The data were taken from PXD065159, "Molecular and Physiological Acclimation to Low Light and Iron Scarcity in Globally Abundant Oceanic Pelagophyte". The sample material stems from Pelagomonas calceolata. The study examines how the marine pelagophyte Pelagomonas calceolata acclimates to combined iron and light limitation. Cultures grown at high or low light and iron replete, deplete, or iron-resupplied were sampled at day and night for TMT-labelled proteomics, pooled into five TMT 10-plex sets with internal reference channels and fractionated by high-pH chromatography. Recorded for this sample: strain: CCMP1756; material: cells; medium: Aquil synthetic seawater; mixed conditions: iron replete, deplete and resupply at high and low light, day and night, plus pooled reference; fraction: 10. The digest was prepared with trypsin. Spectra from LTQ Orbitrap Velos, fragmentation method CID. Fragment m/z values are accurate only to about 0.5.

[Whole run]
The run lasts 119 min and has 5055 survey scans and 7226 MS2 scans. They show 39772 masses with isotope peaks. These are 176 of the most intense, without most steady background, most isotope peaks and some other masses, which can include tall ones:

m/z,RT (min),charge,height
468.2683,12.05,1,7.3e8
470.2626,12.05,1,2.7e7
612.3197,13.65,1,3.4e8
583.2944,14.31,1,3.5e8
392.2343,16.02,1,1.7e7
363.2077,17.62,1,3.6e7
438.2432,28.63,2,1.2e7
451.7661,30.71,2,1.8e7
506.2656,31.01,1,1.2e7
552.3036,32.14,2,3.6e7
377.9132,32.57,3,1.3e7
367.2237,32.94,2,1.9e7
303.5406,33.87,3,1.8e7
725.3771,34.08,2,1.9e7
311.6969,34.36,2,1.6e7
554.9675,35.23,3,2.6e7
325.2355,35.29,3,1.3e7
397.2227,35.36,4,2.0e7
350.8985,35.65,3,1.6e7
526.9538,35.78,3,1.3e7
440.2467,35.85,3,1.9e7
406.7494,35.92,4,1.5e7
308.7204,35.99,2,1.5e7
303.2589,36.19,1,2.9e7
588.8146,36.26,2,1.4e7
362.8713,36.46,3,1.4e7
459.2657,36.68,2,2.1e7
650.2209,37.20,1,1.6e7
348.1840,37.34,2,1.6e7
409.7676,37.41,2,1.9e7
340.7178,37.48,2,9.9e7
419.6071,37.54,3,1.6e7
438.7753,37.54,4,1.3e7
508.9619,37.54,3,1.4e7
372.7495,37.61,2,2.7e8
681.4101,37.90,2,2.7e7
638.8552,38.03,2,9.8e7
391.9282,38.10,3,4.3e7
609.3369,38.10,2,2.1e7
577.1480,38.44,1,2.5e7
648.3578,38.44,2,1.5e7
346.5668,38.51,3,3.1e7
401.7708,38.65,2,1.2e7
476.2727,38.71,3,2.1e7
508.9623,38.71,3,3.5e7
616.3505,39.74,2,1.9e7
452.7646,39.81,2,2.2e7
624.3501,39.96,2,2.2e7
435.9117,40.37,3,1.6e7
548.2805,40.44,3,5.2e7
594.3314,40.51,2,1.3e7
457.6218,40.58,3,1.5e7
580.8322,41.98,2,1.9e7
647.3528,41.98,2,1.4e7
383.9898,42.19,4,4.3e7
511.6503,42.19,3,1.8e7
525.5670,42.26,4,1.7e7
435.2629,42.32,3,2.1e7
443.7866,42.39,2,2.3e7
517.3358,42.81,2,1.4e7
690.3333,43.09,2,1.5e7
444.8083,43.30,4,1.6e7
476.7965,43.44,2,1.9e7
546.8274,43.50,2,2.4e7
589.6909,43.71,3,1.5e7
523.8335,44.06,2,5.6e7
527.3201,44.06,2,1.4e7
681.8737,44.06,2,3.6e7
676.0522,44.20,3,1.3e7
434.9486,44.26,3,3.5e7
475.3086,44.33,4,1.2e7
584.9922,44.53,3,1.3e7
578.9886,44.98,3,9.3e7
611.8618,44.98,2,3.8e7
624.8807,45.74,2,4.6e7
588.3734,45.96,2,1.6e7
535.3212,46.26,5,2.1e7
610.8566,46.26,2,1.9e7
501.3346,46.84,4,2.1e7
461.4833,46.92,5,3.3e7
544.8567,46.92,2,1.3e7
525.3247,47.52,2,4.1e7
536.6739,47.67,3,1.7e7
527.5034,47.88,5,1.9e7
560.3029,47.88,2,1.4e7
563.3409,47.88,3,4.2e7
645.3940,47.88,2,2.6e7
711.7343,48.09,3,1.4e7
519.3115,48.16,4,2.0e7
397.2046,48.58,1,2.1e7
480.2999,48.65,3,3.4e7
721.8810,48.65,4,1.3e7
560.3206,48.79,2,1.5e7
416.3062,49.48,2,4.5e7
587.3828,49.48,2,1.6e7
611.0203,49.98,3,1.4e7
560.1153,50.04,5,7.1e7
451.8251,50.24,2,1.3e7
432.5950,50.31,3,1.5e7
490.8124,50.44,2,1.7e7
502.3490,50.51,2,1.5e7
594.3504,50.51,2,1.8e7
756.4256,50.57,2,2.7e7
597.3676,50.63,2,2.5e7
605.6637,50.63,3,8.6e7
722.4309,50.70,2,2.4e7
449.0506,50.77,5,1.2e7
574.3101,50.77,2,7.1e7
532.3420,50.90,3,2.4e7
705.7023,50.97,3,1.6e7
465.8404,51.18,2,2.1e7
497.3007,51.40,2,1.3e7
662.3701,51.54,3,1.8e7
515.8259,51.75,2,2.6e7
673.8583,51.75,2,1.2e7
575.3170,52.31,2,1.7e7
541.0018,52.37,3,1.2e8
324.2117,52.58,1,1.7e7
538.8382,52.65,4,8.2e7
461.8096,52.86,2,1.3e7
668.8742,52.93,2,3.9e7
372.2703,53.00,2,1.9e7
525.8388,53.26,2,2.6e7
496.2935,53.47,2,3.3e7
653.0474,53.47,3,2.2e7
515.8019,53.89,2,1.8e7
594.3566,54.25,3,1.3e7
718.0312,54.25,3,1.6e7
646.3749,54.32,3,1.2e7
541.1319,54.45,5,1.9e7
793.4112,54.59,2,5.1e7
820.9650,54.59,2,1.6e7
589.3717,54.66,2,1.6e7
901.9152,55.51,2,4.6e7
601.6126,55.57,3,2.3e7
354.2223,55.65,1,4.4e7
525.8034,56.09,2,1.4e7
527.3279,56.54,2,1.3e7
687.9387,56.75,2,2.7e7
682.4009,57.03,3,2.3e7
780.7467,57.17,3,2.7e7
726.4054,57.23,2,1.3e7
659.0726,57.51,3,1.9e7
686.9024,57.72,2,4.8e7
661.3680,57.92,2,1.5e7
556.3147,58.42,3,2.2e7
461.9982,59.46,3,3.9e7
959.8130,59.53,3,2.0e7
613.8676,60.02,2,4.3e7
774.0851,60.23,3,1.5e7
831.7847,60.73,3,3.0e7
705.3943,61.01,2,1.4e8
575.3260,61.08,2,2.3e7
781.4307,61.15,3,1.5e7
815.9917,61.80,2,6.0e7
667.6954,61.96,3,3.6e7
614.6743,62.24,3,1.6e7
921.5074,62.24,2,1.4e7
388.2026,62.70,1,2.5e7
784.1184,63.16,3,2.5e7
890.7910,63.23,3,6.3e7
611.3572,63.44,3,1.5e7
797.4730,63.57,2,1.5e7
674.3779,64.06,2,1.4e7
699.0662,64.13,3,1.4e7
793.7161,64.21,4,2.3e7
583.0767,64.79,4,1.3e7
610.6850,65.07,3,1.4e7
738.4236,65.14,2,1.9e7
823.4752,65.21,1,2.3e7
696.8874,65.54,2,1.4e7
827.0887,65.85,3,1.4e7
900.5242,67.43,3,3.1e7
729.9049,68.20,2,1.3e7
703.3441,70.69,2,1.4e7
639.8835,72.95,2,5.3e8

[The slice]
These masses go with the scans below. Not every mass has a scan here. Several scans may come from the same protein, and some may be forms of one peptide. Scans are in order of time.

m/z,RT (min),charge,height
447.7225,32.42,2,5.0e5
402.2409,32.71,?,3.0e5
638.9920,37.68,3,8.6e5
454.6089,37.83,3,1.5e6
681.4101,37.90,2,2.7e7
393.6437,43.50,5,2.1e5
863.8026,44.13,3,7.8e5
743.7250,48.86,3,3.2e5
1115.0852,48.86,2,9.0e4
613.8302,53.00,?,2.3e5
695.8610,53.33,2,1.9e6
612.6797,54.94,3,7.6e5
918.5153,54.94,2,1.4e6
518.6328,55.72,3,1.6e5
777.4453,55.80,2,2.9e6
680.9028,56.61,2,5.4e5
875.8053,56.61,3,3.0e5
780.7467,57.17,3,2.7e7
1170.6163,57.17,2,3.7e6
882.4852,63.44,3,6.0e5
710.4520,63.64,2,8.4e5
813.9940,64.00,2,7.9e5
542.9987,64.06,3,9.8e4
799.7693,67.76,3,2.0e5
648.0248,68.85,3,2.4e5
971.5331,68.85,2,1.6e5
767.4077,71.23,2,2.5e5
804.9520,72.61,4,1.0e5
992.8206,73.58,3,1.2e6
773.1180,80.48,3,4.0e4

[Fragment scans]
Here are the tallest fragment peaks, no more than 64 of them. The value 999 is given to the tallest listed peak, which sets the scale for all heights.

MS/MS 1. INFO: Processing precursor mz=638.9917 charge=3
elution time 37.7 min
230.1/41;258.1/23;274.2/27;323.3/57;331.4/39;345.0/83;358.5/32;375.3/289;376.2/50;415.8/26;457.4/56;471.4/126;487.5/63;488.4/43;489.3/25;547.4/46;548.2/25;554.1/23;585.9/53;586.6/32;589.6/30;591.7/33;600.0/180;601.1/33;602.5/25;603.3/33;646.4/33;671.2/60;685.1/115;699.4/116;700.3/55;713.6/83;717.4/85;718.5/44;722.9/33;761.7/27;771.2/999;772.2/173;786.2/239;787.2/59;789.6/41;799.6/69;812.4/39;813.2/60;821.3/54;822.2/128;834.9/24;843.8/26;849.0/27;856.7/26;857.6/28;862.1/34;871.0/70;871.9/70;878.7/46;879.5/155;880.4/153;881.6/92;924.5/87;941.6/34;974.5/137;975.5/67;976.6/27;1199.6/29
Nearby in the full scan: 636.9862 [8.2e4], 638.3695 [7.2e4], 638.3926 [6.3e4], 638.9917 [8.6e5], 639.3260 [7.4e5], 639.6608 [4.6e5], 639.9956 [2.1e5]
Proposed peptide: [+229.1629]-DGSRAPQPC[+57.0215]AVGDTVR
How sure: very high
Annotated peaks: 274.2 (y2+), 375.3 (y3+), 547.4 (y5+), 646.4 (y6+), 717.4 (y7+), 974.5 (y9+), 1199.6 (y11+), 786.2 (y15++), 941.6 (b7+), 471.4 (b7++), 600.0 (b9++), 685.1 (b11++), 771.2 (b13++), 871.0 (b15++), 924.5 (b7-NH3+), 699.4 (b5-NH3+ or y7-H2O+), 713.6 (b12++ or y13++), 376.2 (y3+ isotope), 718.5 (y7+ isotope), 975.5 (y9+ isotope)

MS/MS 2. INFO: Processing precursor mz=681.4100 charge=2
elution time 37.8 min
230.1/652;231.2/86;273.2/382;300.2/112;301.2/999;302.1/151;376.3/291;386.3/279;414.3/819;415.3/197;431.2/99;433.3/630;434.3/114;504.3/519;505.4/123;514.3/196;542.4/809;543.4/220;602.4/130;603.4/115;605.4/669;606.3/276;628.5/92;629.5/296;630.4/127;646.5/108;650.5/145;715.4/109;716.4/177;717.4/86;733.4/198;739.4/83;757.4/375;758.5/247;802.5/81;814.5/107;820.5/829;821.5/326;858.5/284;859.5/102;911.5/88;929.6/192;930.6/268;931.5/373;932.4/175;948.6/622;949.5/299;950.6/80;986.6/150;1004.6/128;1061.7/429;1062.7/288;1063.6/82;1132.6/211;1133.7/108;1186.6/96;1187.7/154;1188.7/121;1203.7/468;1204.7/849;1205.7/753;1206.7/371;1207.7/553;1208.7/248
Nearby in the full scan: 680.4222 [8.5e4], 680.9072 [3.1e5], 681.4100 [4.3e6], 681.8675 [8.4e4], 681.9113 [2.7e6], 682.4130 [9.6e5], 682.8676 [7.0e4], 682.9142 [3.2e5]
Proposed peptide: [+229.1629]-AIQSQTAGK[+229.1629]
How sure: very high
Annotated peaks: 376.3 (y1+), 433.3 (y2+), 504.3 (y3+), 605.4 (y4+), 733.4 (y5+), 820.5 (y6+), 948.6 (y7+), 1061.7 (y8+), 301.2 (b1+), 414.3 (b2+), 542.4 (b3+), 629.5 (b4+), 757.4 (b5+), 858.5 (b6+), 929.6 (b7+), 986.6 (b8+), 715.4 (y5-H2O+), 716.4 (y5-NH3+), 930.6 (y7-H2O+), 739.4 (b5-H2O+), 911.5 (b7-H2O+), 273.2 (a1+), 386.3 (a2+), 514.3 (a3+), 434.3 (y2+ isotope), 505.4 (y3+ isotope), 543.4 (b3+ isotope), 606.3 (y4+ isotope), 630.4 (b4+ isotope), 717.4 (y5-NH3+ isotope), 821.5 (y6+ isotope), 859.5 (b6+ isotope), 949.5 (y7+ isotope), 1062.7 (y8+ isotope)

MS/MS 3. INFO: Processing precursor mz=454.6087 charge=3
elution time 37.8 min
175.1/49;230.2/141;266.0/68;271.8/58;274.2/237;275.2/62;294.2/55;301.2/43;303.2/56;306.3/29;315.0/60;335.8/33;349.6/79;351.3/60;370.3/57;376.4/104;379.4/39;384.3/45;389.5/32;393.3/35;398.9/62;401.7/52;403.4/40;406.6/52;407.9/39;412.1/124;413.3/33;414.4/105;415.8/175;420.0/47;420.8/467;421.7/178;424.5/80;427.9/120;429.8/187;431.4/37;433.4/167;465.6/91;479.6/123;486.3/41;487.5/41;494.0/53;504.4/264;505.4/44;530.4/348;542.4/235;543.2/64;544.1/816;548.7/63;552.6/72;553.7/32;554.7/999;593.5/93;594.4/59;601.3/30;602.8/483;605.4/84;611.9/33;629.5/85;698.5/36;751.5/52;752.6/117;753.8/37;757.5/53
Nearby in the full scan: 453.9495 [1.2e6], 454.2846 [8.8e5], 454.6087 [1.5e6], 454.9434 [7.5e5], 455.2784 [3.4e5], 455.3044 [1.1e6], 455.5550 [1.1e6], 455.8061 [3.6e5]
The same neutral mass as scan 2, at another charge and at about the same time. The peaks in common include scan 2's b2+, b3+, b4+, b5+, y1+, y2+, y3+ and y4+.
Proposed peptide: [+229.1629]-AIQSQTAGK[+229.1629]
How sure: very high
Annotated peaks: 376.4 (y1+), 433.4 (y2+), 504.4 (y3+), 605.4 (y4+), 303.2 (y4++), 301.2 (b1+), 414.4 (b2+), 542.4 (b3+), 629.5 (b4+), 757.5 (b5+), 429.8 (b6++), 465.6 (b7++), 486.3 (y3-H2O+), 420.8 (b6-H2O++), 505.4 (y3+ isotope), 543.2 (b3+ isotope)

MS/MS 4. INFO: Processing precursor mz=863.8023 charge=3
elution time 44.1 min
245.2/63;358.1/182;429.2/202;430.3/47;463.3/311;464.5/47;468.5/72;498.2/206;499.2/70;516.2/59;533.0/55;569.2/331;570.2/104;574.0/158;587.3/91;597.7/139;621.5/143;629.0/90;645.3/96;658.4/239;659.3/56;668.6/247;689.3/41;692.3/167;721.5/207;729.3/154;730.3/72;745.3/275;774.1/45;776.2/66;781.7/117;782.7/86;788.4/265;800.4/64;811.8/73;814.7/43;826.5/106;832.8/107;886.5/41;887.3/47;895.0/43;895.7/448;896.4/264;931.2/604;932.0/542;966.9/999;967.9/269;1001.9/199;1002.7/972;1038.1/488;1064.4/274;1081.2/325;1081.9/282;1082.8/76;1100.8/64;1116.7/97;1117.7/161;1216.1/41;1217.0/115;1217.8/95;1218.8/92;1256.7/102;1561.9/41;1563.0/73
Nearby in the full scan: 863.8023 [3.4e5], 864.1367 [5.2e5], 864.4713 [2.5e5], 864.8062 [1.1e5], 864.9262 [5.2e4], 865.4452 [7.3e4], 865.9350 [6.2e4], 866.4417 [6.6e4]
Proposed peptide: [+42.0106]-ADEASAAAAAPAK[+229.1629]EEK[+229.1629]DSK[+229.1629]
How sure: very high
Annotated peaks: 463.3 (y2+), 468.5 (y4++), 533.0 (y5++), 776.2 (y7++), 811.8 (y8++), 574.0 (y9+++), 895.7 (y10++), 931.2 (y11++), 621.5 (y11+++), 966.9 (y12++), 1001.9 (y13++), 668.6 (y13+++), 692.3 (y14+++), 1081.2 (y15++), 721.5 (y15+++), 1116.7 (y16++), 826.5 (y18+++), 358.1 (b3+), 429.2 (b4+), 516.2 (b5+), 587.3 (b6+), 658.4 (b7+), 729.3 (b8+), 800.4 (b9+), 886.5 (y10-H2O++), 498.2 (b5-H2O+), 569.2 (b6-H2O+), 597.7 (y10+++ or y6++), 1064.4 (b17++ or y5+), 430.3 (b4+ isotope), 464.5 (y2+ isotope), 499.2 (b5-H2O+ isotope), 570.2 (b6-H2O+ isotope), 659.3 (b7+ isotope), 730.3 (b8+ isotope)

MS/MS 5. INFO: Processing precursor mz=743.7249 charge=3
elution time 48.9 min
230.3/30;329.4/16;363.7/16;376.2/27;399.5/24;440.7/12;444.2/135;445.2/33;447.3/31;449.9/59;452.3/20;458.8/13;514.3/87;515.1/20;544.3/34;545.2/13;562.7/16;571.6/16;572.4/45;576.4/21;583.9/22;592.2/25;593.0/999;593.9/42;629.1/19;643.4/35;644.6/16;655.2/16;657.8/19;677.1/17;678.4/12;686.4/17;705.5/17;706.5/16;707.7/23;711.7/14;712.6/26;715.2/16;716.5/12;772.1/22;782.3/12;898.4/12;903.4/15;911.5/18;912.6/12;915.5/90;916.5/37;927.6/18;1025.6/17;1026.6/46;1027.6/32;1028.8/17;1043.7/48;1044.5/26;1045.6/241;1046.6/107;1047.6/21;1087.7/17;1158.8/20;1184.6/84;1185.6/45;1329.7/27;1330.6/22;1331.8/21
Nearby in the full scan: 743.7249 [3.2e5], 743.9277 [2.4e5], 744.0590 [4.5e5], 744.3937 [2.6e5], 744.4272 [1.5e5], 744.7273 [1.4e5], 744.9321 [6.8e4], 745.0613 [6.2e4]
Proposed peptide: [+229.1629]-GAVSVTATEPPSPEDDAK[+229.1629]
How sure: very high
Annotated peaks: 376.2 (y1+), 447.3 (y2+), 452.3 (y6++), 1184.6 (y9+), 593.0 (y9++), 707.7 (y11++), 643.4 (b5+), 916.5 (b8+), 1045.6 (b9+), 712.6 (b13++), 583.9 (y9-H2O++), 514.3 (b9-H2O++), 1046.6 (b9+ isotope), 1185.6 (y9+ isotope)

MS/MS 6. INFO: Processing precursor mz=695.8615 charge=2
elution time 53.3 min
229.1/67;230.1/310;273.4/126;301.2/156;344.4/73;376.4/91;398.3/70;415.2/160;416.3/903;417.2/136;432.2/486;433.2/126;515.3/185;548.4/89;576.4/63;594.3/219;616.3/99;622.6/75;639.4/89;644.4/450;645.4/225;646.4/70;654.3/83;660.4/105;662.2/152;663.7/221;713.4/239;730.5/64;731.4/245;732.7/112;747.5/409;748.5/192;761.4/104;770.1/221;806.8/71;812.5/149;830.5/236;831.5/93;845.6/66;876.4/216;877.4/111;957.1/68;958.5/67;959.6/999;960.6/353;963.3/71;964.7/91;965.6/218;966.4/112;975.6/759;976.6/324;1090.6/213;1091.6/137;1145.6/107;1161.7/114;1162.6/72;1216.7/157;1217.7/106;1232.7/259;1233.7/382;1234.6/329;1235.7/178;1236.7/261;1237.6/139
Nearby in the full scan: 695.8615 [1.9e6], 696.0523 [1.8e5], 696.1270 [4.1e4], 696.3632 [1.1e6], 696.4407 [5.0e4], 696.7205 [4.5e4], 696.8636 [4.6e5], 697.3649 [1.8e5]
Proposed peptide: [+229.1629]-ADVESVEWAR
How sure: very high
Annotated peaks: 432.2 (y3+), 660.4 (y5+), 747.5 (y6+), 876.4 (y7+), 975.6 (y8+), 1090.6 (y9+), 301.2 (b1+), 416.3 (b2+), 515.3 (b3+), 644.4 (b4+), 731.4 (b5+), 830.5 (b6+), 959.6 (b7+), 1145.6 (b8+), 1216.7 (b9+), 229.1 (y2-NH3+), 415.2 (y3-NH3+), 730.5 (y6-NH3+), 958.5 (y8-NH3+), 398.3 (b2-H2O+), 713.4 (b5-H2O+), 812.5 (b6-H2O+), 273.4 (a1+), 616.3 (a4+), 417.2 (b2+ isotope), 433.2 (y3+ isotope), 645.4 (b4+ isotope), 748.5 (y6+ isotope), 831.5 (b6+ isotope), 877.4 (y7+ isotope), 960.6 (b7+ isotope), 976.6 (y8+ isotope), 1091.6 (y9+ isotope), 1217.7 (b9+ isotope)

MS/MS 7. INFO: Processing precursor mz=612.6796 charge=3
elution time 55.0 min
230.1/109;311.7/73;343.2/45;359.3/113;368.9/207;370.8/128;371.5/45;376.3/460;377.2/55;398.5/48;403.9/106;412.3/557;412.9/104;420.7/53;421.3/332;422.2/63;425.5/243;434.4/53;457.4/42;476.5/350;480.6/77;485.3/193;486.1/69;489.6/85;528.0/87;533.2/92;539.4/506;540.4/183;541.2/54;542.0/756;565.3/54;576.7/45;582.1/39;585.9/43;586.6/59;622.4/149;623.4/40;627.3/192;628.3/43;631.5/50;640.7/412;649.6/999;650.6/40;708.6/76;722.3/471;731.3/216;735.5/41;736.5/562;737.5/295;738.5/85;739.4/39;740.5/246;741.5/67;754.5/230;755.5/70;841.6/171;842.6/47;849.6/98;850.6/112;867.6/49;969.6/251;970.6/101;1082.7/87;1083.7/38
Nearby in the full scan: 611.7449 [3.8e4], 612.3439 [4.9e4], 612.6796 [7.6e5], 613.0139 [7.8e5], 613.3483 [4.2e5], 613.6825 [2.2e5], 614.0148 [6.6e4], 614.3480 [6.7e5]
Proposed peptide: [+229.1629]-EPGNLTQLNTYK[+229.1629]
How sure: very high
Annotated peaks: 376.3 (y1+), 539.4 (y2+), 754.5 (y4+), 867.6 (y5+), 434.4 (y5++), 359.3 (b1+), 627.3 (b4+), 740.5 (b5+), 370.8 (b5++), 841.6 (b6+), 421.3 (b6++), 969.6 (b7+), 1082.7 (b8+), 542.0 (b8++), 649.6 (b10++), 622.4 (y3-H2O+), 736.5 (y4-H2O+), 849.6 (y5-H2O+), 850.6 (y5-NH3+), 412.3 (b6-H2O++), 476.5 (b7-H2O++), 485.3 (a3+ or b7++), 377.2 (y1+ isotope), 540.4 (y2+ isotope), 628.3 (b4+ isotope), 741.5 (b5+ isotope), 755.5 (y4+ isotope), 842.6 (b6+ isotope), 970.6 (b7+ isotope), 1083.7 (b8+ isotope)

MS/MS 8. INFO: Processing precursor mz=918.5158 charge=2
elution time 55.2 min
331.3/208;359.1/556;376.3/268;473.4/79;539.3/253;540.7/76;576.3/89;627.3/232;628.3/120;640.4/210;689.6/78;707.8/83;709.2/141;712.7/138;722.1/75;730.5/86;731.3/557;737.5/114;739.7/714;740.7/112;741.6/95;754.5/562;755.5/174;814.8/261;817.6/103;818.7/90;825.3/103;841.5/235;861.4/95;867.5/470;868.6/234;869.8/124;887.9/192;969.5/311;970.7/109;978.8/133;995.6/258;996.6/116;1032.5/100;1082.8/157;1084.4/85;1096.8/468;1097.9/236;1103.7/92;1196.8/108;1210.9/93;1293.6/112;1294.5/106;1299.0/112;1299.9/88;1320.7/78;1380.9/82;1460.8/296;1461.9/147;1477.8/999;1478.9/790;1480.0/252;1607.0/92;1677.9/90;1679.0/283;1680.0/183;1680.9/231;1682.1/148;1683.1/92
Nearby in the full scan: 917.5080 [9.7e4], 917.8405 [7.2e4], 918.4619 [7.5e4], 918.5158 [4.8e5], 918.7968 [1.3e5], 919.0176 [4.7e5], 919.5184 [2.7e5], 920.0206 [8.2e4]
The same neutral mass as scan 7, at another charge and at about the same time. Shared peaks include scan 7's b1+, b4+, b6+, b7+, y1+, y2+, y4+ and y5+.
Proposed peptide: [+229.1629]-EPGNLTQLNTYK[+229.1629]
How sure: very high
Annotated peaks: 376.3 (y1+), 539.3 (y2+), 640.4 (y3+), 754.5 (y4+), 867.5 (y5+), 995.6 (y6+), 1096.8 (y7+), 1380.9 (y10+), 1477.8 (y11+), 739.7 (y11++), 359.1 (b1+), 627.3 (b4+), 841.5 (b6+), 969.5 (b7+), 1196.8 (b9+), 1460.8 (b11+), 331.3 (a1+), 628.3 (b4+ isotope), 755.5 (y4+ isotope), 868.6 (y5+ isotope), 970.7 (b7+ isotope), 996.6 (y6+ isotope), 1097.9 (y7+ isotope), 1461.9 (b11+ isotope), 1478.9 (y11+ isotope)

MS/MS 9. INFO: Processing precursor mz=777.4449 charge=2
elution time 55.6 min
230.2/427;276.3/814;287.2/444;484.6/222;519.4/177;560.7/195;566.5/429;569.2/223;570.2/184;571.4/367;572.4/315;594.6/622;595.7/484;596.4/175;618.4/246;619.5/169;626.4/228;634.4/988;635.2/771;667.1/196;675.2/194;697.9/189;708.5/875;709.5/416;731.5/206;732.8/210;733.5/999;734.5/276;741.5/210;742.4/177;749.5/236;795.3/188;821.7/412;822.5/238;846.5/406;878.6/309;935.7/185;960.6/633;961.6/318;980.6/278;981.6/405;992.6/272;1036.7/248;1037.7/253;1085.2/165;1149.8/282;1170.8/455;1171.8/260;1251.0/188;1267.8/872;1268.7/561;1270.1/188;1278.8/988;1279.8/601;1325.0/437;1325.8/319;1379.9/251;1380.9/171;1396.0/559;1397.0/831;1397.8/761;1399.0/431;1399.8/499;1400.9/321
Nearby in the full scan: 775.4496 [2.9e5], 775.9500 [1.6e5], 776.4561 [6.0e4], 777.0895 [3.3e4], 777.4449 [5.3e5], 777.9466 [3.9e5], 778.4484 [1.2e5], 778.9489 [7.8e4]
Proposed peptide: [+229.1629]-GPPINLGGTIETR
How sure: very high
Annotated peaks: 276.3 (y2+), 733.5 (y7+), 846.5 (y8+), 960.6 (y9+), 1170.8 (y11+), 1267.8 (y12+), 634.4 (y12++), 287.2 (b1+), 594.6 (b4+), 708.5 (b5+), 821.7 (b6+), 878.6 (b7+), 935.7 (b8+), 1036.7 (b9+), 1149.8 (b10+), 1278.8 (b11+), 1379.9 (b12+), 566.5 (a4+), 709.5 (b5+ isotope), 734.5 (y7+ isotope), 822.5 (b6+ isotope), 961.6 (y9+ isotope), 1171.8 (y11+ isotope), 1268.7 (y12+ isotope), 1279.8 (b11+ isotope), 1380.9 (b12+ isotope)

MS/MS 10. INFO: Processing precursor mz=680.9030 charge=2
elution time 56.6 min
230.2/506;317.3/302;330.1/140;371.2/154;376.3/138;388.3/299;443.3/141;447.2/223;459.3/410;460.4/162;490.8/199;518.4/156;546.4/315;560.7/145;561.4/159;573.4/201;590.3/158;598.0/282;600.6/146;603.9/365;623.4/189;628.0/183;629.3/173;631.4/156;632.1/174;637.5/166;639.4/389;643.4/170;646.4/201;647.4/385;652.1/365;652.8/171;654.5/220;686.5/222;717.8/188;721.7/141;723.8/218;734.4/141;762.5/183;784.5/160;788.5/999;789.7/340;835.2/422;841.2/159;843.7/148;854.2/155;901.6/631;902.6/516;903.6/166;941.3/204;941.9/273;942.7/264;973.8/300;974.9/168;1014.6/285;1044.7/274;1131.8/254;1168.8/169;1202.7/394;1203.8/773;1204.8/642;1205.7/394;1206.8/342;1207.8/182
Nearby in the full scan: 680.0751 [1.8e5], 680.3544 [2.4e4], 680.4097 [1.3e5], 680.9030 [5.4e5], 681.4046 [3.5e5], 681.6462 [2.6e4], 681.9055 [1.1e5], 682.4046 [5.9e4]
Proposed peptide: [+229.1629]-SAASELILTAR
How sure: very high
Annotated peaks: 460.4 (y4+), 573.4 (y5+), 686.5 (y6+), 902.6 (y8+), 1044.7 (y10+), 317.3 (b1+), 388.3 (b2+), 459.3 (b3+), 546.4 (b4+), 788.5 (b6+), 901.6 (b7+), 1014.6 (b8+), 443.3 (y4-NH3+), 1168.8 (b10-H2O+), 518.4 (a4+), 903.6 (y8+ isotope)

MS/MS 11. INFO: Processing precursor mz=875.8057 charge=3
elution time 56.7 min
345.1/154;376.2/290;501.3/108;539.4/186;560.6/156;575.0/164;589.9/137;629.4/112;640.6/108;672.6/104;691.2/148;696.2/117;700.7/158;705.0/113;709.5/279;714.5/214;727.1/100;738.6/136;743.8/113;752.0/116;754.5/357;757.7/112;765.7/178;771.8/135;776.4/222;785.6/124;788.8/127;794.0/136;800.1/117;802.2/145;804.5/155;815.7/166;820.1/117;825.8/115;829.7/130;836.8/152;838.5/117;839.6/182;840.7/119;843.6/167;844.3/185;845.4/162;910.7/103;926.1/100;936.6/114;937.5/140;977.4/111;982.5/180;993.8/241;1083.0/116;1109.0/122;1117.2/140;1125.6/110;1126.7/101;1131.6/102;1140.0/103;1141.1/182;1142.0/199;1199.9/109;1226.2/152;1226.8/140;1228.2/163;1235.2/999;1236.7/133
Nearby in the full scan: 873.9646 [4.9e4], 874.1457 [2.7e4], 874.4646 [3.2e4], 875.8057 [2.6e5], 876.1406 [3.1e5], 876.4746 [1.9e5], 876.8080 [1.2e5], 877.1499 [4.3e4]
Relative to scan 8, this peptide measures about 789.38 Da heavier. Shared peaks include scan 8's y1+, y2+, y3+ and y4+.
Proposed peptide: [+229.1629]-N[+0.9840]GVQFSREPGNLTQLNTYK[+229.1629]
How sure: very high
Annotated peaks: 376.2 (y1+), 539.4 (y2+), 640.6 (y3+), 754.5 (y4+), 691.2 (y10++), 1141.1 (y18++), 345.1 (b1+), 501.3 (b3+), 629.4 (b4+), 776.4 (b5+), 575.0 (b8++), 765.7 (b12++), 936.6 (b15++), 993.8 (b16++), 1125.6 (b18++), 1131.6 (b8-NH3+)

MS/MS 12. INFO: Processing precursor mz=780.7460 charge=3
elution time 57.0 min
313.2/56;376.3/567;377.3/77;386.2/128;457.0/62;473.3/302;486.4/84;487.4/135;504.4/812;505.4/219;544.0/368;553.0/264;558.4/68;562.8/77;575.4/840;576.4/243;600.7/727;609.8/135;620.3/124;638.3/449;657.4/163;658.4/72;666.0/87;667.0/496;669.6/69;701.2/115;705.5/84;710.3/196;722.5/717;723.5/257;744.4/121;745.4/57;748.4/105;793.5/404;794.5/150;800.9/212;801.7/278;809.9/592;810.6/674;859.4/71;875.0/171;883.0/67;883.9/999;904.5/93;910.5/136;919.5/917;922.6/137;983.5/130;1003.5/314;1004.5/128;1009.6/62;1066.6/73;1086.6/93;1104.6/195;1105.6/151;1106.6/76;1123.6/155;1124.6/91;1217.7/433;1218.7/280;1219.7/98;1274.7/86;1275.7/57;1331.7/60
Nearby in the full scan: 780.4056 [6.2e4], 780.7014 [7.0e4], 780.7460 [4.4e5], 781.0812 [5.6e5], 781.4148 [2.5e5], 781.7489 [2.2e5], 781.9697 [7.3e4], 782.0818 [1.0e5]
Proposed peptide: [+229.1629]-GVSPSSC[+57.0215]VTLGGSEAFAQK[+229.1629]
How sure: very high
Annotated peaks: 376.3 (y1+), 504.4 (y2+), 575.4 (y3+), 722.5 (y4+), 793.5 (y5+), 922.6 (y6+), 1009.6 (y7+), 1066.6 (y8+), 1123.6 (y9+), 562.8 (y9++), 669.6 (y11++), 386.2 (b2+), 473.3 (b3+), 657.4 (b5+), 744.4 (b6+), 1003.5 (b8+), 1104.6 (b9+), 553.0 (b9++), 1217.7 (b10+), 1274.7 (b11+), 638.3 (b11++), 1331.7 (b12+), 809.9 (b15++), 883.9 (b16++), 486.4 (y2-H2O+), 487.4 (y2-NH3+), 558.4 (y3-NH3+), 705.5 (y4-NH3+), 1086.6 (b9-H2O+), 544.0 (b9-H2O++), 701.2 (b13-H2O++), 800.9 (b15-H2O++), 609.8 (b10++ or y10-H2O++), 904.5 (b7+ or y6-H2O+), 377.3 (y1+ isotope), 505.4 (y2+ isotope), 576.4 (y3+ isotope), 658.4 (b5+ isotope), 723.5 (y4+ isotope), 745.4 (b6+ isotope), 794.5 (y5+ isotope), 1004.5 (b8+ isotope), 1105.6 (b9+ isotope), 1124.6 (y9+ isotope), 1218.7 (b10+ isotope), 1275.7 (b11+ isotope)

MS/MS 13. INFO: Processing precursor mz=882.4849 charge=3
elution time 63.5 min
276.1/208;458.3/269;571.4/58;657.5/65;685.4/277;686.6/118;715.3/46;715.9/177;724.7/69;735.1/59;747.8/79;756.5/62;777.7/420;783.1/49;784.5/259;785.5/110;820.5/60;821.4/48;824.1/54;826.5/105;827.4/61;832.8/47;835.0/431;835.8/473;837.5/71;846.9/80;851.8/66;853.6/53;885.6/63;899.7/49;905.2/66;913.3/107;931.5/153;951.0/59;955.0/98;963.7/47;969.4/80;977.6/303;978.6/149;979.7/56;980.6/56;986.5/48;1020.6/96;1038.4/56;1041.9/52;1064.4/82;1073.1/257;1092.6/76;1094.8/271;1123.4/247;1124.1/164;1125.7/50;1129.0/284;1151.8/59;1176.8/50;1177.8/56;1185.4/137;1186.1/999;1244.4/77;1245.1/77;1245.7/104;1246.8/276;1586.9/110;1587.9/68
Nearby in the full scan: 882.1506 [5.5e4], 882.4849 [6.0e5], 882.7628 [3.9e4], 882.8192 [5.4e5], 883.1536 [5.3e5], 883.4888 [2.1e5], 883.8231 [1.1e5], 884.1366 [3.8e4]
Proposed peptide: [+229.1629]-LDLNVPLSK[+229.1629]DDGVTITDDTR
How sure: very high
Annotated peaks: 276.1 (y2+), 1092.6 (y10+), 783.1 (y12++), 931.5 (y15++), 1094.8 (y18++), 458.3 (b2+), 571.4 (b3+), 685.4 (b4+), 784.5 (b5+), 777.7 (b10++), 835.0 (b11++), 913.3 (b13++), 963.7 (b14++), 1186.1 (b18++), 1176.8 (b18-H2O++), 657.5 (a4+), 756.5 (a5+), 853.6 (a6+), 955.0 (b14-H2O++ or b14-NH3++), 977.6 (y9+ or b7-NH3+), 686.6 (b4+ isotope), 785.5 (b5+ isotope)

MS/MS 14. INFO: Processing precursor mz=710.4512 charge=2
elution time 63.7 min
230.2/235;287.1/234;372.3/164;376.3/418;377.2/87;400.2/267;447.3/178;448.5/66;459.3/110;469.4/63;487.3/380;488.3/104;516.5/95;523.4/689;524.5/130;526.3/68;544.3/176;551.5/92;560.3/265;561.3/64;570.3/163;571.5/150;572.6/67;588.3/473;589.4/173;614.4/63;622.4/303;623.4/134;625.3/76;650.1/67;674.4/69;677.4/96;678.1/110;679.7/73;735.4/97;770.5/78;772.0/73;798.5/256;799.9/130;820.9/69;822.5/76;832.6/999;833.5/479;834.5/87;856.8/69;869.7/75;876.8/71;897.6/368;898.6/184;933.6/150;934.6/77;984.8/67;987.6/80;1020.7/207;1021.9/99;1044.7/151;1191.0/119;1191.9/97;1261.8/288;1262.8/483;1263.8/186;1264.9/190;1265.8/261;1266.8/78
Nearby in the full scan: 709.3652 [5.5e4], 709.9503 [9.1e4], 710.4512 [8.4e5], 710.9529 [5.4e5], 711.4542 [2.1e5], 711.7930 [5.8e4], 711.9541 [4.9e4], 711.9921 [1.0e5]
Proposed peptide: [+229.1629]-GLSTPLVFK[+229.1629]
How sure: very high
Annotated peaks: 376.3 (y1+), 523.4 (y2+), 622.4 (y3+), 735.4 (y4+), 832.6 (y5+), 933.6 (y6+), 1020.7 (y7+), 287.1 (b1+), 400.2 (b2+), 487.3 (b3+), 588.3 (b4+), 798.5 (b6+), 897.6 (b7+), 1044.7 (b8+), 570.3 (b4-H2O+), 372.3 (a2+), 459.3 (a3+), 560.3 (a4+), 770.5 (a6+), 869.7 (a7+), 377.2 (y1+ isotope), 488.3 (b3+ isotope), 524.5 (y2+ isotope), 589.4 (b4+ isotope), 623.4 (y3+ isotope), 833.5 (y5+ isotope), 898.6 (b7+ isotope), 934.6 (y6+ isotope)

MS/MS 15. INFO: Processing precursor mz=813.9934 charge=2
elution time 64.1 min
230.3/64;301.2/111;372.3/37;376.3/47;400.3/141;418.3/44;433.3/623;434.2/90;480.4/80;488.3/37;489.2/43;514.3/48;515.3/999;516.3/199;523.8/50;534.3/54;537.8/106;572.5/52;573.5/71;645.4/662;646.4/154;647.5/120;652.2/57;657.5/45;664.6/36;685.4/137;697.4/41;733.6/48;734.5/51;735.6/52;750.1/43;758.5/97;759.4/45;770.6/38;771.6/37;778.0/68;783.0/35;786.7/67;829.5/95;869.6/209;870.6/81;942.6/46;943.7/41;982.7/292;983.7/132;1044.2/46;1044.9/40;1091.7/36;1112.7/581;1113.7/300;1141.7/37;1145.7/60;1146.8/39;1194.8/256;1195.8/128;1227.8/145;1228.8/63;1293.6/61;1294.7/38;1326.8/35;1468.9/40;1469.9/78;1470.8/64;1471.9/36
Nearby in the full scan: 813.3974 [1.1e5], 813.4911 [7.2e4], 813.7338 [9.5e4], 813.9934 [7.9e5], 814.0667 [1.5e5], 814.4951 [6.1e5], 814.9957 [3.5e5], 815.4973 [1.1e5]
Proposed peptide: [+229.1629]-AVDGLLAIPDGK[+229.1629]
How sure: very high
Annotated peaks: 376.3 (y1+), 433.3 (y2+), 645.4 (y4+), 758.5 (y5+), 829.5 (y6+), 942.6 (y7+), 1112.7 (y9+), 1227.8 (y10+), 1326.8 (y11+), 301.2 (b1+), 400.3 (b2+), 515.3 (b3+), 572.5 (b4+), 685.4 (b5+), 869.6 (b7+), 982.7 (b8+), 1194.8 (b10+), 372.3 (a2+), 657.5 (a5+), 770.6 (a6+), 434.2 (y2+ isotope), 516.3 (b3+ isotope), 646.4 (y4+ isotope), 759.4 (y5+ isotope), 870.6 (b7+ isotope), 983.7 (b8+ isotope), 1113.7 (y9+ isotope), 1195.8 (b10+ isotope), 1228.8 (y10+ isotope)

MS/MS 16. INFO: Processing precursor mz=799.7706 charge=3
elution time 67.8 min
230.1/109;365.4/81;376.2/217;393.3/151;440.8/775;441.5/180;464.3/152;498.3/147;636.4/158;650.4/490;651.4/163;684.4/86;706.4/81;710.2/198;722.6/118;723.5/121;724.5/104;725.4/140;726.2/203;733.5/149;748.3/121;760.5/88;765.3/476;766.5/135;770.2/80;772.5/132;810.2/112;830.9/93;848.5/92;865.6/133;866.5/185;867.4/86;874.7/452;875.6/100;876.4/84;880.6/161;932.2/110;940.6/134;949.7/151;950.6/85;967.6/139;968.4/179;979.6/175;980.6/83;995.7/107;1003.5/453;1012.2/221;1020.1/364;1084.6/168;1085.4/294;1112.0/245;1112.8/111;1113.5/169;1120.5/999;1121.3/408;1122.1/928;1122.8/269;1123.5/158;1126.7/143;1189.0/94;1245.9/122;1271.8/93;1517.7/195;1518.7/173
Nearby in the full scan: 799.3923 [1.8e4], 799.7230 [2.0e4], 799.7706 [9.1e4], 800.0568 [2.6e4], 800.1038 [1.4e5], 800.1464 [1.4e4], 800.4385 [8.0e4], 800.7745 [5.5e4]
Proposed peptide: [+229.1629]-YAADESLFFEDFK[+229.1629]K[+229.1629]
How sure: very high
Annotated peaks: 376.2 (y1+), 733.5 (y2+), 880.6 (y3+), 440.8 (y3++), 995.7 (y4+), 498.3 (y4++), 1271.8 (y6+), 636.4 (y6++), 710.2 (y7++), 810.2 (y9++), 874.7 (y10++), 932.2 (y11++), 967.6 (y12++), 1003.5 (y13++), 393.3 (b1+), 464.3 (b2+), 650.4 (b4+), 866.5 (b6+), 979.6 (b7+), 1126.7 (b8+), 1517.7 (b11+), 865.6 (y10-H2O++), 848.5 (b6-H2O+), 651.4 (b4+ isotope), 867.4 (b6+ isotope), 980.6 (b7+ isotope), 1518.7 (b11+ isotope)

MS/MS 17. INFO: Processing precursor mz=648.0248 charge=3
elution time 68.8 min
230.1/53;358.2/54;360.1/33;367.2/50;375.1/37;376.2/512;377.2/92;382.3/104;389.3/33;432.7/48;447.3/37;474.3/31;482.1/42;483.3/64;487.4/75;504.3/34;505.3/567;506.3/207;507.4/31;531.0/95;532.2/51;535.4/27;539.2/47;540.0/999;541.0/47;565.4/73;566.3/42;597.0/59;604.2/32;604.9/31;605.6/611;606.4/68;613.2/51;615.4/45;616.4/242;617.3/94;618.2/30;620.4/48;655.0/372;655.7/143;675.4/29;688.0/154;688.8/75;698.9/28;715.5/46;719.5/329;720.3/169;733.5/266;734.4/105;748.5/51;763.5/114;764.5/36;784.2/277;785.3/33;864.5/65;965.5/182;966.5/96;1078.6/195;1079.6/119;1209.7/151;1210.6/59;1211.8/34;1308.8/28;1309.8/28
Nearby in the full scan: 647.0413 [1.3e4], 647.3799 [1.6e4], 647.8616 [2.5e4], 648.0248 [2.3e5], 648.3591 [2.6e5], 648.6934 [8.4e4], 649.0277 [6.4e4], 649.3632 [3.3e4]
Proposed peptide: [+229.1629]-LYSGISDLMVEEK[+229.1629]
How sure: very high
Annotated peaks: 376.2 (y1+), 505.3 (y2+), 733.5 (y4+), 367.2 (y4++), 864.5 (y5+), 432.7 (y5++), 675.4 (y10++), 763.5 (b5+), 382.3 (b5++), 965.5 (b7+), 483.3 (b7++), 1078.6 (b8+), 540.0 (b8++), 1209.7 (b9+), 605.6 (b9++), 1308.8 (b10+), 655.0 (b10++), 784.2 (b12++), 487.4 (y2-H2O+), 616.4 (y3-H2O+), 715.5 (y4-H2O+), 474.3 (b7-H2O++), 531.0 (b8-H2O++), 565.4 (a3+), 377.2 (y1+ isotope), 734.4 (y4+ isotope), 764.5 (b5+ isotope), 966.5 (b7+ isotope), 1079.6 (b8+ isotope), 1210.6 (b9+ isotope), 1309.8 (b10+ isotope)

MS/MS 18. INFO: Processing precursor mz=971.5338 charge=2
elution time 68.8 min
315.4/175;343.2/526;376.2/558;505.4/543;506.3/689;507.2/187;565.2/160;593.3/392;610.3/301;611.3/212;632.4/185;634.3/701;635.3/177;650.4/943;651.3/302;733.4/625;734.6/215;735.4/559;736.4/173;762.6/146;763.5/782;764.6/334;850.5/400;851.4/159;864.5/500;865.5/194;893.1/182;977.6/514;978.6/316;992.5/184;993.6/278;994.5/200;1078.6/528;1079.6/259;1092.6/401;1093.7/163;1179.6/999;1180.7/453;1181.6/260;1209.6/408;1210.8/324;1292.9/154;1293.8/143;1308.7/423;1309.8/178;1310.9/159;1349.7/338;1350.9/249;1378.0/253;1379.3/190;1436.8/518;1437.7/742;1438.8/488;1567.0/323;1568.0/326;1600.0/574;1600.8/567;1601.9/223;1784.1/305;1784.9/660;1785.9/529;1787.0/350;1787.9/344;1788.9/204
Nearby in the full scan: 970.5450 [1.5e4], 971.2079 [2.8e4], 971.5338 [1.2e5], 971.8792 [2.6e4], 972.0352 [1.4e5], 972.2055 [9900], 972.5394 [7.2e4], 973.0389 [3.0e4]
Same neutral mass as scan 17, in a different charge state and at about the same time. Shared peaks include scan 17's b5+, b8+, b9+, b10+, y1+, y2+, y4+ and y5+.
Proposed peptide: [+229.1629]-LYSGISDLMVEEK[+229.1629]
How sure: very high
Annotated peaks: 376.2 (y1+), 505.4 (y2+), 634.3 (y3+), 733.4 (y4+), 864.5 (y5+), 977.6 (y6+), 1092.6 (y7+), 1179.6 (y8+), 1292.9 (y9+), 1349.7 (y10+), 1436.8 (y11+), 1600.0 (y12+), 343.2 (b1+), 506.3 (b2+), 593.3 (b3+), 650.4 (b4+), 763.5 (b5+), 850.5 (b6+), 1078.6 (b8+), 1209.6 (b9+), 1308.7 (b10+), 1437.7 (b11+), 632.4 (b4-H2O+), 315.4 (a1+), 735.4 (a5+), 507.2 (b2+ isotope), 635.3 (y3+ isotope), 651.3 (b4+ isotope), 764.6 (b5+ isotope), 851.4 (b6+ isotope), 865.5 (y5+ isotope), 978.6 (y6+ isotope), 1079.6 (b8+ isotope), 1093.7 (y7+ isotope), 1180.7 (y8+ isotope), 1210.8 (b9+ isotope), 1293.8 (y9+ isotope), 1309.8 (b10+ isotope), 1350.9 (y10+ isotope), 1438.8 (b11+ isotope), 1600.8 (y12+ isotope)

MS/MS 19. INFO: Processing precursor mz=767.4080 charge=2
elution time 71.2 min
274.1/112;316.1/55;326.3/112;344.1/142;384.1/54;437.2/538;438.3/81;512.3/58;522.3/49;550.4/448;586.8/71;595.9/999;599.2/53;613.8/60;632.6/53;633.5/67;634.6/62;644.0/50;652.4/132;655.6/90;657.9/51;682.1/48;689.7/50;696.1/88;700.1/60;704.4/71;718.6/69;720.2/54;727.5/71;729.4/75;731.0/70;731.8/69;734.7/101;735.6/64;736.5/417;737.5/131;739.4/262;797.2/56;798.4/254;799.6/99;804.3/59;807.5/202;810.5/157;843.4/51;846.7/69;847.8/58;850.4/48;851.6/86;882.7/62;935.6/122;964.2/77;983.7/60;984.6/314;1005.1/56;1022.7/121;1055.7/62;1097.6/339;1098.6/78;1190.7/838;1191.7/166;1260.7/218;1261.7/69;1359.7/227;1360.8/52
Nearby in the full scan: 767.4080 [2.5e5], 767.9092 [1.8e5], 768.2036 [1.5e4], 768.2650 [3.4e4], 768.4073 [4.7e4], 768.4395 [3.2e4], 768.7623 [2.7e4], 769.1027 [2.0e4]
Proposed peptide: [+42.0106]-TSLPASQAWLYVR
How sure: very high
Annotated peaks: 274.1 (y2+), 437.2 (y3+), 550.4 (y4+), 736.5 (y5+), 807.5 (y6+), 935.6 (y7+), 1022.7 (y8+), 1190.7 (y10+), 595.9 (y10++), 652.4 (y11++), 696.1 (y12++), 344.1 (b3+), 512.3 (b5+), 727.5 (b7+), 798.4 (b8+), 984.6 (b9+), 1097.6 (b10+), 1260.7 (b11+), 1359.7 (b12+), 326.3 (b3-H2O+), 438.3 (y3+ isotope), 737.5 (y5+ isotope), 1098.6 (b10+ isotope), 1191.7 (y10+ isotope), 1261.7 (b11+ isotope), 1360.8 (b12+ isotope)

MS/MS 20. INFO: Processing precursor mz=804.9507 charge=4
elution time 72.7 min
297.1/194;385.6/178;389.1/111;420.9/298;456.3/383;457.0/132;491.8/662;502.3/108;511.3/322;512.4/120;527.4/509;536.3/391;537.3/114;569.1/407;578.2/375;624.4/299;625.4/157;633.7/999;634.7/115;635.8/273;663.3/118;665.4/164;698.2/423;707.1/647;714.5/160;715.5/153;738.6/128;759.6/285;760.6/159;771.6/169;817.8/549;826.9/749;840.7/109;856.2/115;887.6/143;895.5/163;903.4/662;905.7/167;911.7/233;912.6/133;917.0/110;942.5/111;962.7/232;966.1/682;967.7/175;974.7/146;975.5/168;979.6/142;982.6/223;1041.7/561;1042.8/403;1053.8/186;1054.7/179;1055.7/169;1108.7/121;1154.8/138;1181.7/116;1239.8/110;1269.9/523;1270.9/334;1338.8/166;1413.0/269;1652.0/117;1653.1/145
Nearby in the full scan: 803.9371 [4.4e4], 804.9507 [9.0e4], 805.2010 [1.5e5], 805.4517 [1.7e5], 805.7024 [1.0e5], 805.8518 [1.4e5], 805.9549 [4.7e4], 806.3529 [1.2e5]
Proposed peptide: [+229.1629]-VVAAQAAAAATEEPAAPAQPPLGPALLGPQPI
How sure: high
Annotated peaks: 511.3 (y5+), 624.4 (y6+), 905.7 (y9+), 962.7 (y10+), 1269.9 (y13+), 840.7 (b7+), 420.9 (b7++), 911.7 (b8+), 982.6 (b9+), 1053.8 (b10+), 527.4 (b10++), 1154.8 (b11+), 707.1 (b13++), 1652.0 (b16+), 826.9 (b16++), 974.7 (b19++), 887.6 (y9-H2O+), 817.8 (b16-H2O++), 512.4 (y5+ isotope), 625.4 (y6+ isotope), 912.6 (b8+ isotope), 1270.9 (y13+ isotope), 1653.1 (b16+ isotope)

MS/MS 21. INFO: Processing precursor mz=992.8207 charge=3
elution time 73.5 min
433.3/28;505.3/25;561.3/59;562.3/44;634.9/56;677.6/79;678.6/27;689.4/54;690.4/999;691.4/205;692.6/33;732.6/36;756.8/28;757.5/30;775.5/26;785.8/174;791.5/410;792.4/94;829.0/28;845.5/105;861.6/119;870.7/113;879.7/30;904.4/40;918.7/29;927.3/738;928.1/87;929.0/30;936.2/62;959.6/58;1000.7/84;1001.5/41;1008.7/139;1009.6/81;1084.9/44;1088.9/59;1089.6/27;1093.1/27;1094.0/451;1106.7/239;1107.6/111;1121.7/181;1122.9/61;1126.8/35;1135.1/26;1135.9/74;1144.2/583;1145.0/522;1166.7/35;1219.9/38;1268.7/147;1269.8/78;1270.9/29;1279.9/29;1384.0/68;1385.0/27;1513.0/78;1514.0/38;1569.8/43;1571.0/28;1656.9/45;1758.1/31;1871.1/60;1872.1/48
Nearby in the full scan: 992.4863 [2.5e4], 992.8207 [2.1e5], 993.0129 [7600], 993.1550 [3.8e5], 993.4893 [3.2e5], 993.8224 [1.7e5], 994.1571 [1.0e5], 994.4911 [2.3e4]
Proposed peptide: [+229.1629]-ANFDPAYLFDEGSTIEWTPC[+57.0215]GK[+229.1629]
How sure: very high
Annotated peaks: 433.3 (y2+), 690.4 (y4+), 791.5 (y5+), 1106.7 (y7+), 1219.9 (y8+), 677.6 (b4+), 845.5 (b6+), 1008.7 (b7+), 1121.7 (b8+), 1268.7 (b9+), 1513.0 (b11+), 1569.8 (b12+), 785.8 (b12++), 1656.9 (b13+), 829.0 (b13++), 1758.1 (b14+), 879.7 (b14++), 1871.1 (b15+), 936.2 (b15++), 1000.7 (b16++), 1094.0 (b17++), 1144.2 (b18++), 959.6 (y6-H2O+), 1089.6 (y7-NH3+), 870.7 (b14-H2O++), 927.3 (b15-H2O++), 678.6 (b4+ isotope), 691.4 (y4+ isotope), 792.4 (y5+ isotope), 1009.6 (b7+ isotope), 1107.6 (y7+ isotope), 1122.9 (b8+ isotope), 1269.8 (b9+ isotope), 1514.0 (b11+ isotope), 1571.0 (b12+ isotope), 1872.1 (b15+ isotope)

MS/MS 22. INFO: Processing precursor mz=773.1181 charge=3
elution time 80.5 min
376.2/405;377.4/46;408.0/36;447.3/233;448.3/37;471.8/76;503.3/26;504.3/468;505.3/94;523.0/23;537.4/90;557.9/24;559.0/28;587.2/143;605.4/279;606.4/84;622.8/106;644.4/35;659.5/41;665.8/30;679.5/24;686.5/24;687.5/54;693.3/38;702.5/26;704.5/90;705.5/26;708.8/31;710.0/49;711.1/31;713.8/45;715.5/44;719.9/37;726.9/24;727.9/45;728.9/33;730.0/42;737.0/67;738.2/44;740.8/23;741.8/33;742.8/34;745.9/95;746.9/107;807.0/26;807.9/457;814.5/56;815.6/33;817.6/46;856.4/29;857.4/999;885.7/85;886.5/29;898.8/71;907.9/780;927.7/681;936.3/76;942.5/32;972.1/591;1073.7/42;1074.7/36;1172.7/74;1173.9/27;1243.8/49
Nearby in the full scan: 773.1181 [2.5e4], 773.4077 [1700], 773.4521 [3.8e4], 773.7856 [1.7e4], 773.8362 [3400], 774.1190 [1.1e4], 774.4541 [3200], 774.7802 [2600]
Proposed peptide: [+229.1629]-VAMIAVAGMVAQELVTGAK[+229.1629]
How sure: very high
Annotated peaks: 376.2 (y1+), 447.3 (y2+), 504.3 (y3+), 605.4 (y4+), 704.5 (y5+), 817.6 (y6+), 644.4 (b4+), 715.5 (b5+), 814.5 (b6+), 942.5 (b8+), 1073.7 (b9+), 537.4 (b9++), 1172.7 (b10+), 587.2 (b10++), 1243.8 (b11+), 807.9 (b14++), 857.4 (b15++), 907.9 (b16++), 503.3 (a3+), 622.8 (y10++ or b11++), 885.7 (b7+ or y16-NH3++), 377.4 (y1+ isotope), 448.3 (y2+ isotope), 505.3 (y3+ isotope), 606.4 (y4+ isotope), 705.5 (y5+ isotope), 815.6 (b6+ isotope), 1173.9 (b10+ isotope)

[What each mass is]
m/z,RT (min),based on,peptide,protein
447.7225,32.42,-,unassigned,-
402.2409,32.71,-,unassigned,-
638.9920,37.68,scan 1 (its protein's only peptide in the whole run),[+229.1629]-DGSRAPQPC[+57.0215]AVGDTVR,"20 kDa chaperonin, chloroplastic (A0A6S8V3T8) (rests on one peptide)"
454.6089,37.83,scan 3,[+229.1629]-AIQSQTAGK[+229.1629],Ribosomal eL28/Mak16 domain-containing protein (A0A6S8Y1B1)
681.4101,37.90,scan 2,[+229.1629]-AIQSQTAGK[+229.1629],Ribosomal eL28/Mak16 domain-containing protein (A0A6S8Y1B1)
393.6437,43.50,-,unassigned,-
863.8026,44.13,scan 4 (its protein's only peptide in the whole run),[+42.0106]-ADEASAAAAAPAK[+229.1629]EEK[+229.1629]DSK[+229.1629],GYF domain-containing protein (A0A8J2T0C3) (rests on one peptide)
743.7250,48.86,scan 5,[+229.1629]-GAVSVTATEPPSPEDDAK[+229.1629],Uncharacterized protein (A0A8J2STK2)
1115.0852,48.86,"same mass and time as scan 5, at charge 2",[+229.1629]-GAVSVTATEPPSPEDDAK[+229.1629],Uncharacterized protein (A0A8J2STK2)
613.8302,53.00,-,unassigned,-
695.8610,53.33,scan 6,[+229.1629]-ADVESVEWAR,factor independent urate hydroxylase (A0A7S4A0H2)
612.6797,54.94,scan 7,[+229.1629]-EPGNLTQLNTYK[+229.1629],Ribosomal eL28/Mak16 domain-containing protein (A0A6S8Y1B1)
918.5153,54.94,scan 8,[+229.1629]-EPGNLTQLNTYK[+229.1629],Ribosomal eL28/Mak16 domain-containing protein (A0A6S8Y1B1)
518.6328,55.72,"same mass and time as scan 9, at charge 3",[+229.1629]-GPPINLGGTIETR,Uncharacterized protein (A0A8J2STK2)
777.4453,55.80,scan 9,[+229.1629]-GPPINLGGTIETR,Uncharacterized protein (A0A8J2STK2)
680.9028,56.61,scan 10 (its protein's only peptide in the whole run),[+229.1629]-SAASELILTAR,Enoyl-CoA hydratase (A0A8J2WPT4) (rests on one peptide)
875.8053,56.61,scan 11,[+229.1629]-N[+0.9840]GVQFSREPGNLTQLNTYK[+229.1629],Ribosomal eL28/Mak16 domain-containing protein (A0A6S8Y1B1)
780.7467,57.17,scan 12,[+229.1629]-GVSPSSC[+57.0215]VTLGGSEAFAQK[+229.1629],Uncharacterized protein (A0A7S4E5T7)
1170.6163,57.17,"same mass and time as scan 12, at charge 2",[+229.1629]-GVSPSSC[+57.0215]VTLGGSEAFAQK[+229.1629],Uncharacterized protein (A0A7S4E5T7)
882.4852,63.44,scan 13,[+229.1629]-LDLNVPLSK[+229.1629]DDGVTITDDTR,Phosphoglycerate kinase (A0A8J2WNG7)
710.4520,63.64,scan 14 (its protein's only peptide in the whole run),[+229.1629]-GLSTPLVFK[+229.1629],4-(cytidine 5'-diphospho)-2-C-methyl-D-erythritol kinase (A0A7S4A5T9) (rests on one peptide)
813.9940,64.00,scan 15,[+229.1629]-AVDGLLAIPDGK[+229.1629],Uncharacterized protein (A0A7S4E5T7)
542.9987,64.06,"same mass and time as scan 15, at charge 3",[+229.1629]-AVDGLLAIPDGK[+229.1629],Uncharacterized protein (A0A7S4E5T7)
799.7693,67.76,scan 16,[+229.1629]-YAADESLFFEDFK[+229.1629]K[+229.1629],factor independent urate hydroxylase (A0A7S4A0H2)
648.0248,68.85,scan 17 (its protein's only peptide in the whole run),[+229.1629]-LYSGISDLMVEEK[+229.1629],Arginine kinase (A0A8J2X1S0) (rests on one peptide)
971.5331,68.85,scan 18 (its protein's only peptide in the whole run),[+229.1629]-LYSGISDLMVEEK[+229.1629],Arginine kinase (A0A8J2X1S0) (rests on one peptide)
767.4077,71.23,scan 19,[+42.0106]-TSLPASQAWLYVR,Ribosomal eL28/Mak16 domain-containing protein (A0A6S8Y1B1)
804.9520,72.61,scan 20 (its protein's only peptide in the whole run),[+229.1629]-VVAAQAAAAATEEPAAPAQPPLGPALLGPQPI,Transcription factor CBF/NF-Y/archaeal histone domain-containing protein (A0A7S3ZSG7) (rests on one peptide)
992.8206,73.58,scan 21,[+229.1629]-ANFDPAYLFDEGSTIEWTPC[+57.0215]GK[+229.1629],Phosphoribulokinase (A0A8J2X7C9)
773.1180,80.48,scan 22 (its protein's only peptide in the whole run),[+229.1629]-VAMIAVAGMVAQELVTGAK[+229.1629],Plastid light harvesting protein (A0A8J2WT76) (rests on one peptide)

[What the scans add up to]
- Scans 2, 3, 7, 8, 11 and 19: 4 peptides of Ribosomal eL28/Mak16 domain-containing protein (PCAL00307_LOCUS20110, A0A6S8Y1B1). These scans cover residues 2-14, 24-42 and 94-102 of its 155 residues.
- Scans 5 and 9: 2 peptides of Uncharacterized protein (PECAL_5P05770, A0A8J2STK2). These scans cover residues 20-37 and 47-59 of its 132 residues.
- Scans 6 and 16: 2 peptides of factor independent urate hydroxylase (PCAL00307_LOCUS15535, A0A7S4A0H2). These scans cover residues 129-138 and 582-595 of its 784 residues.
- Scans 12 and 15: 2 peptides of Uncharacterized protein (PCAL00307_LOCUS6637, A0A7S4E5T7). These scans cover residues 139-150 and 165-183 of its 306 residues.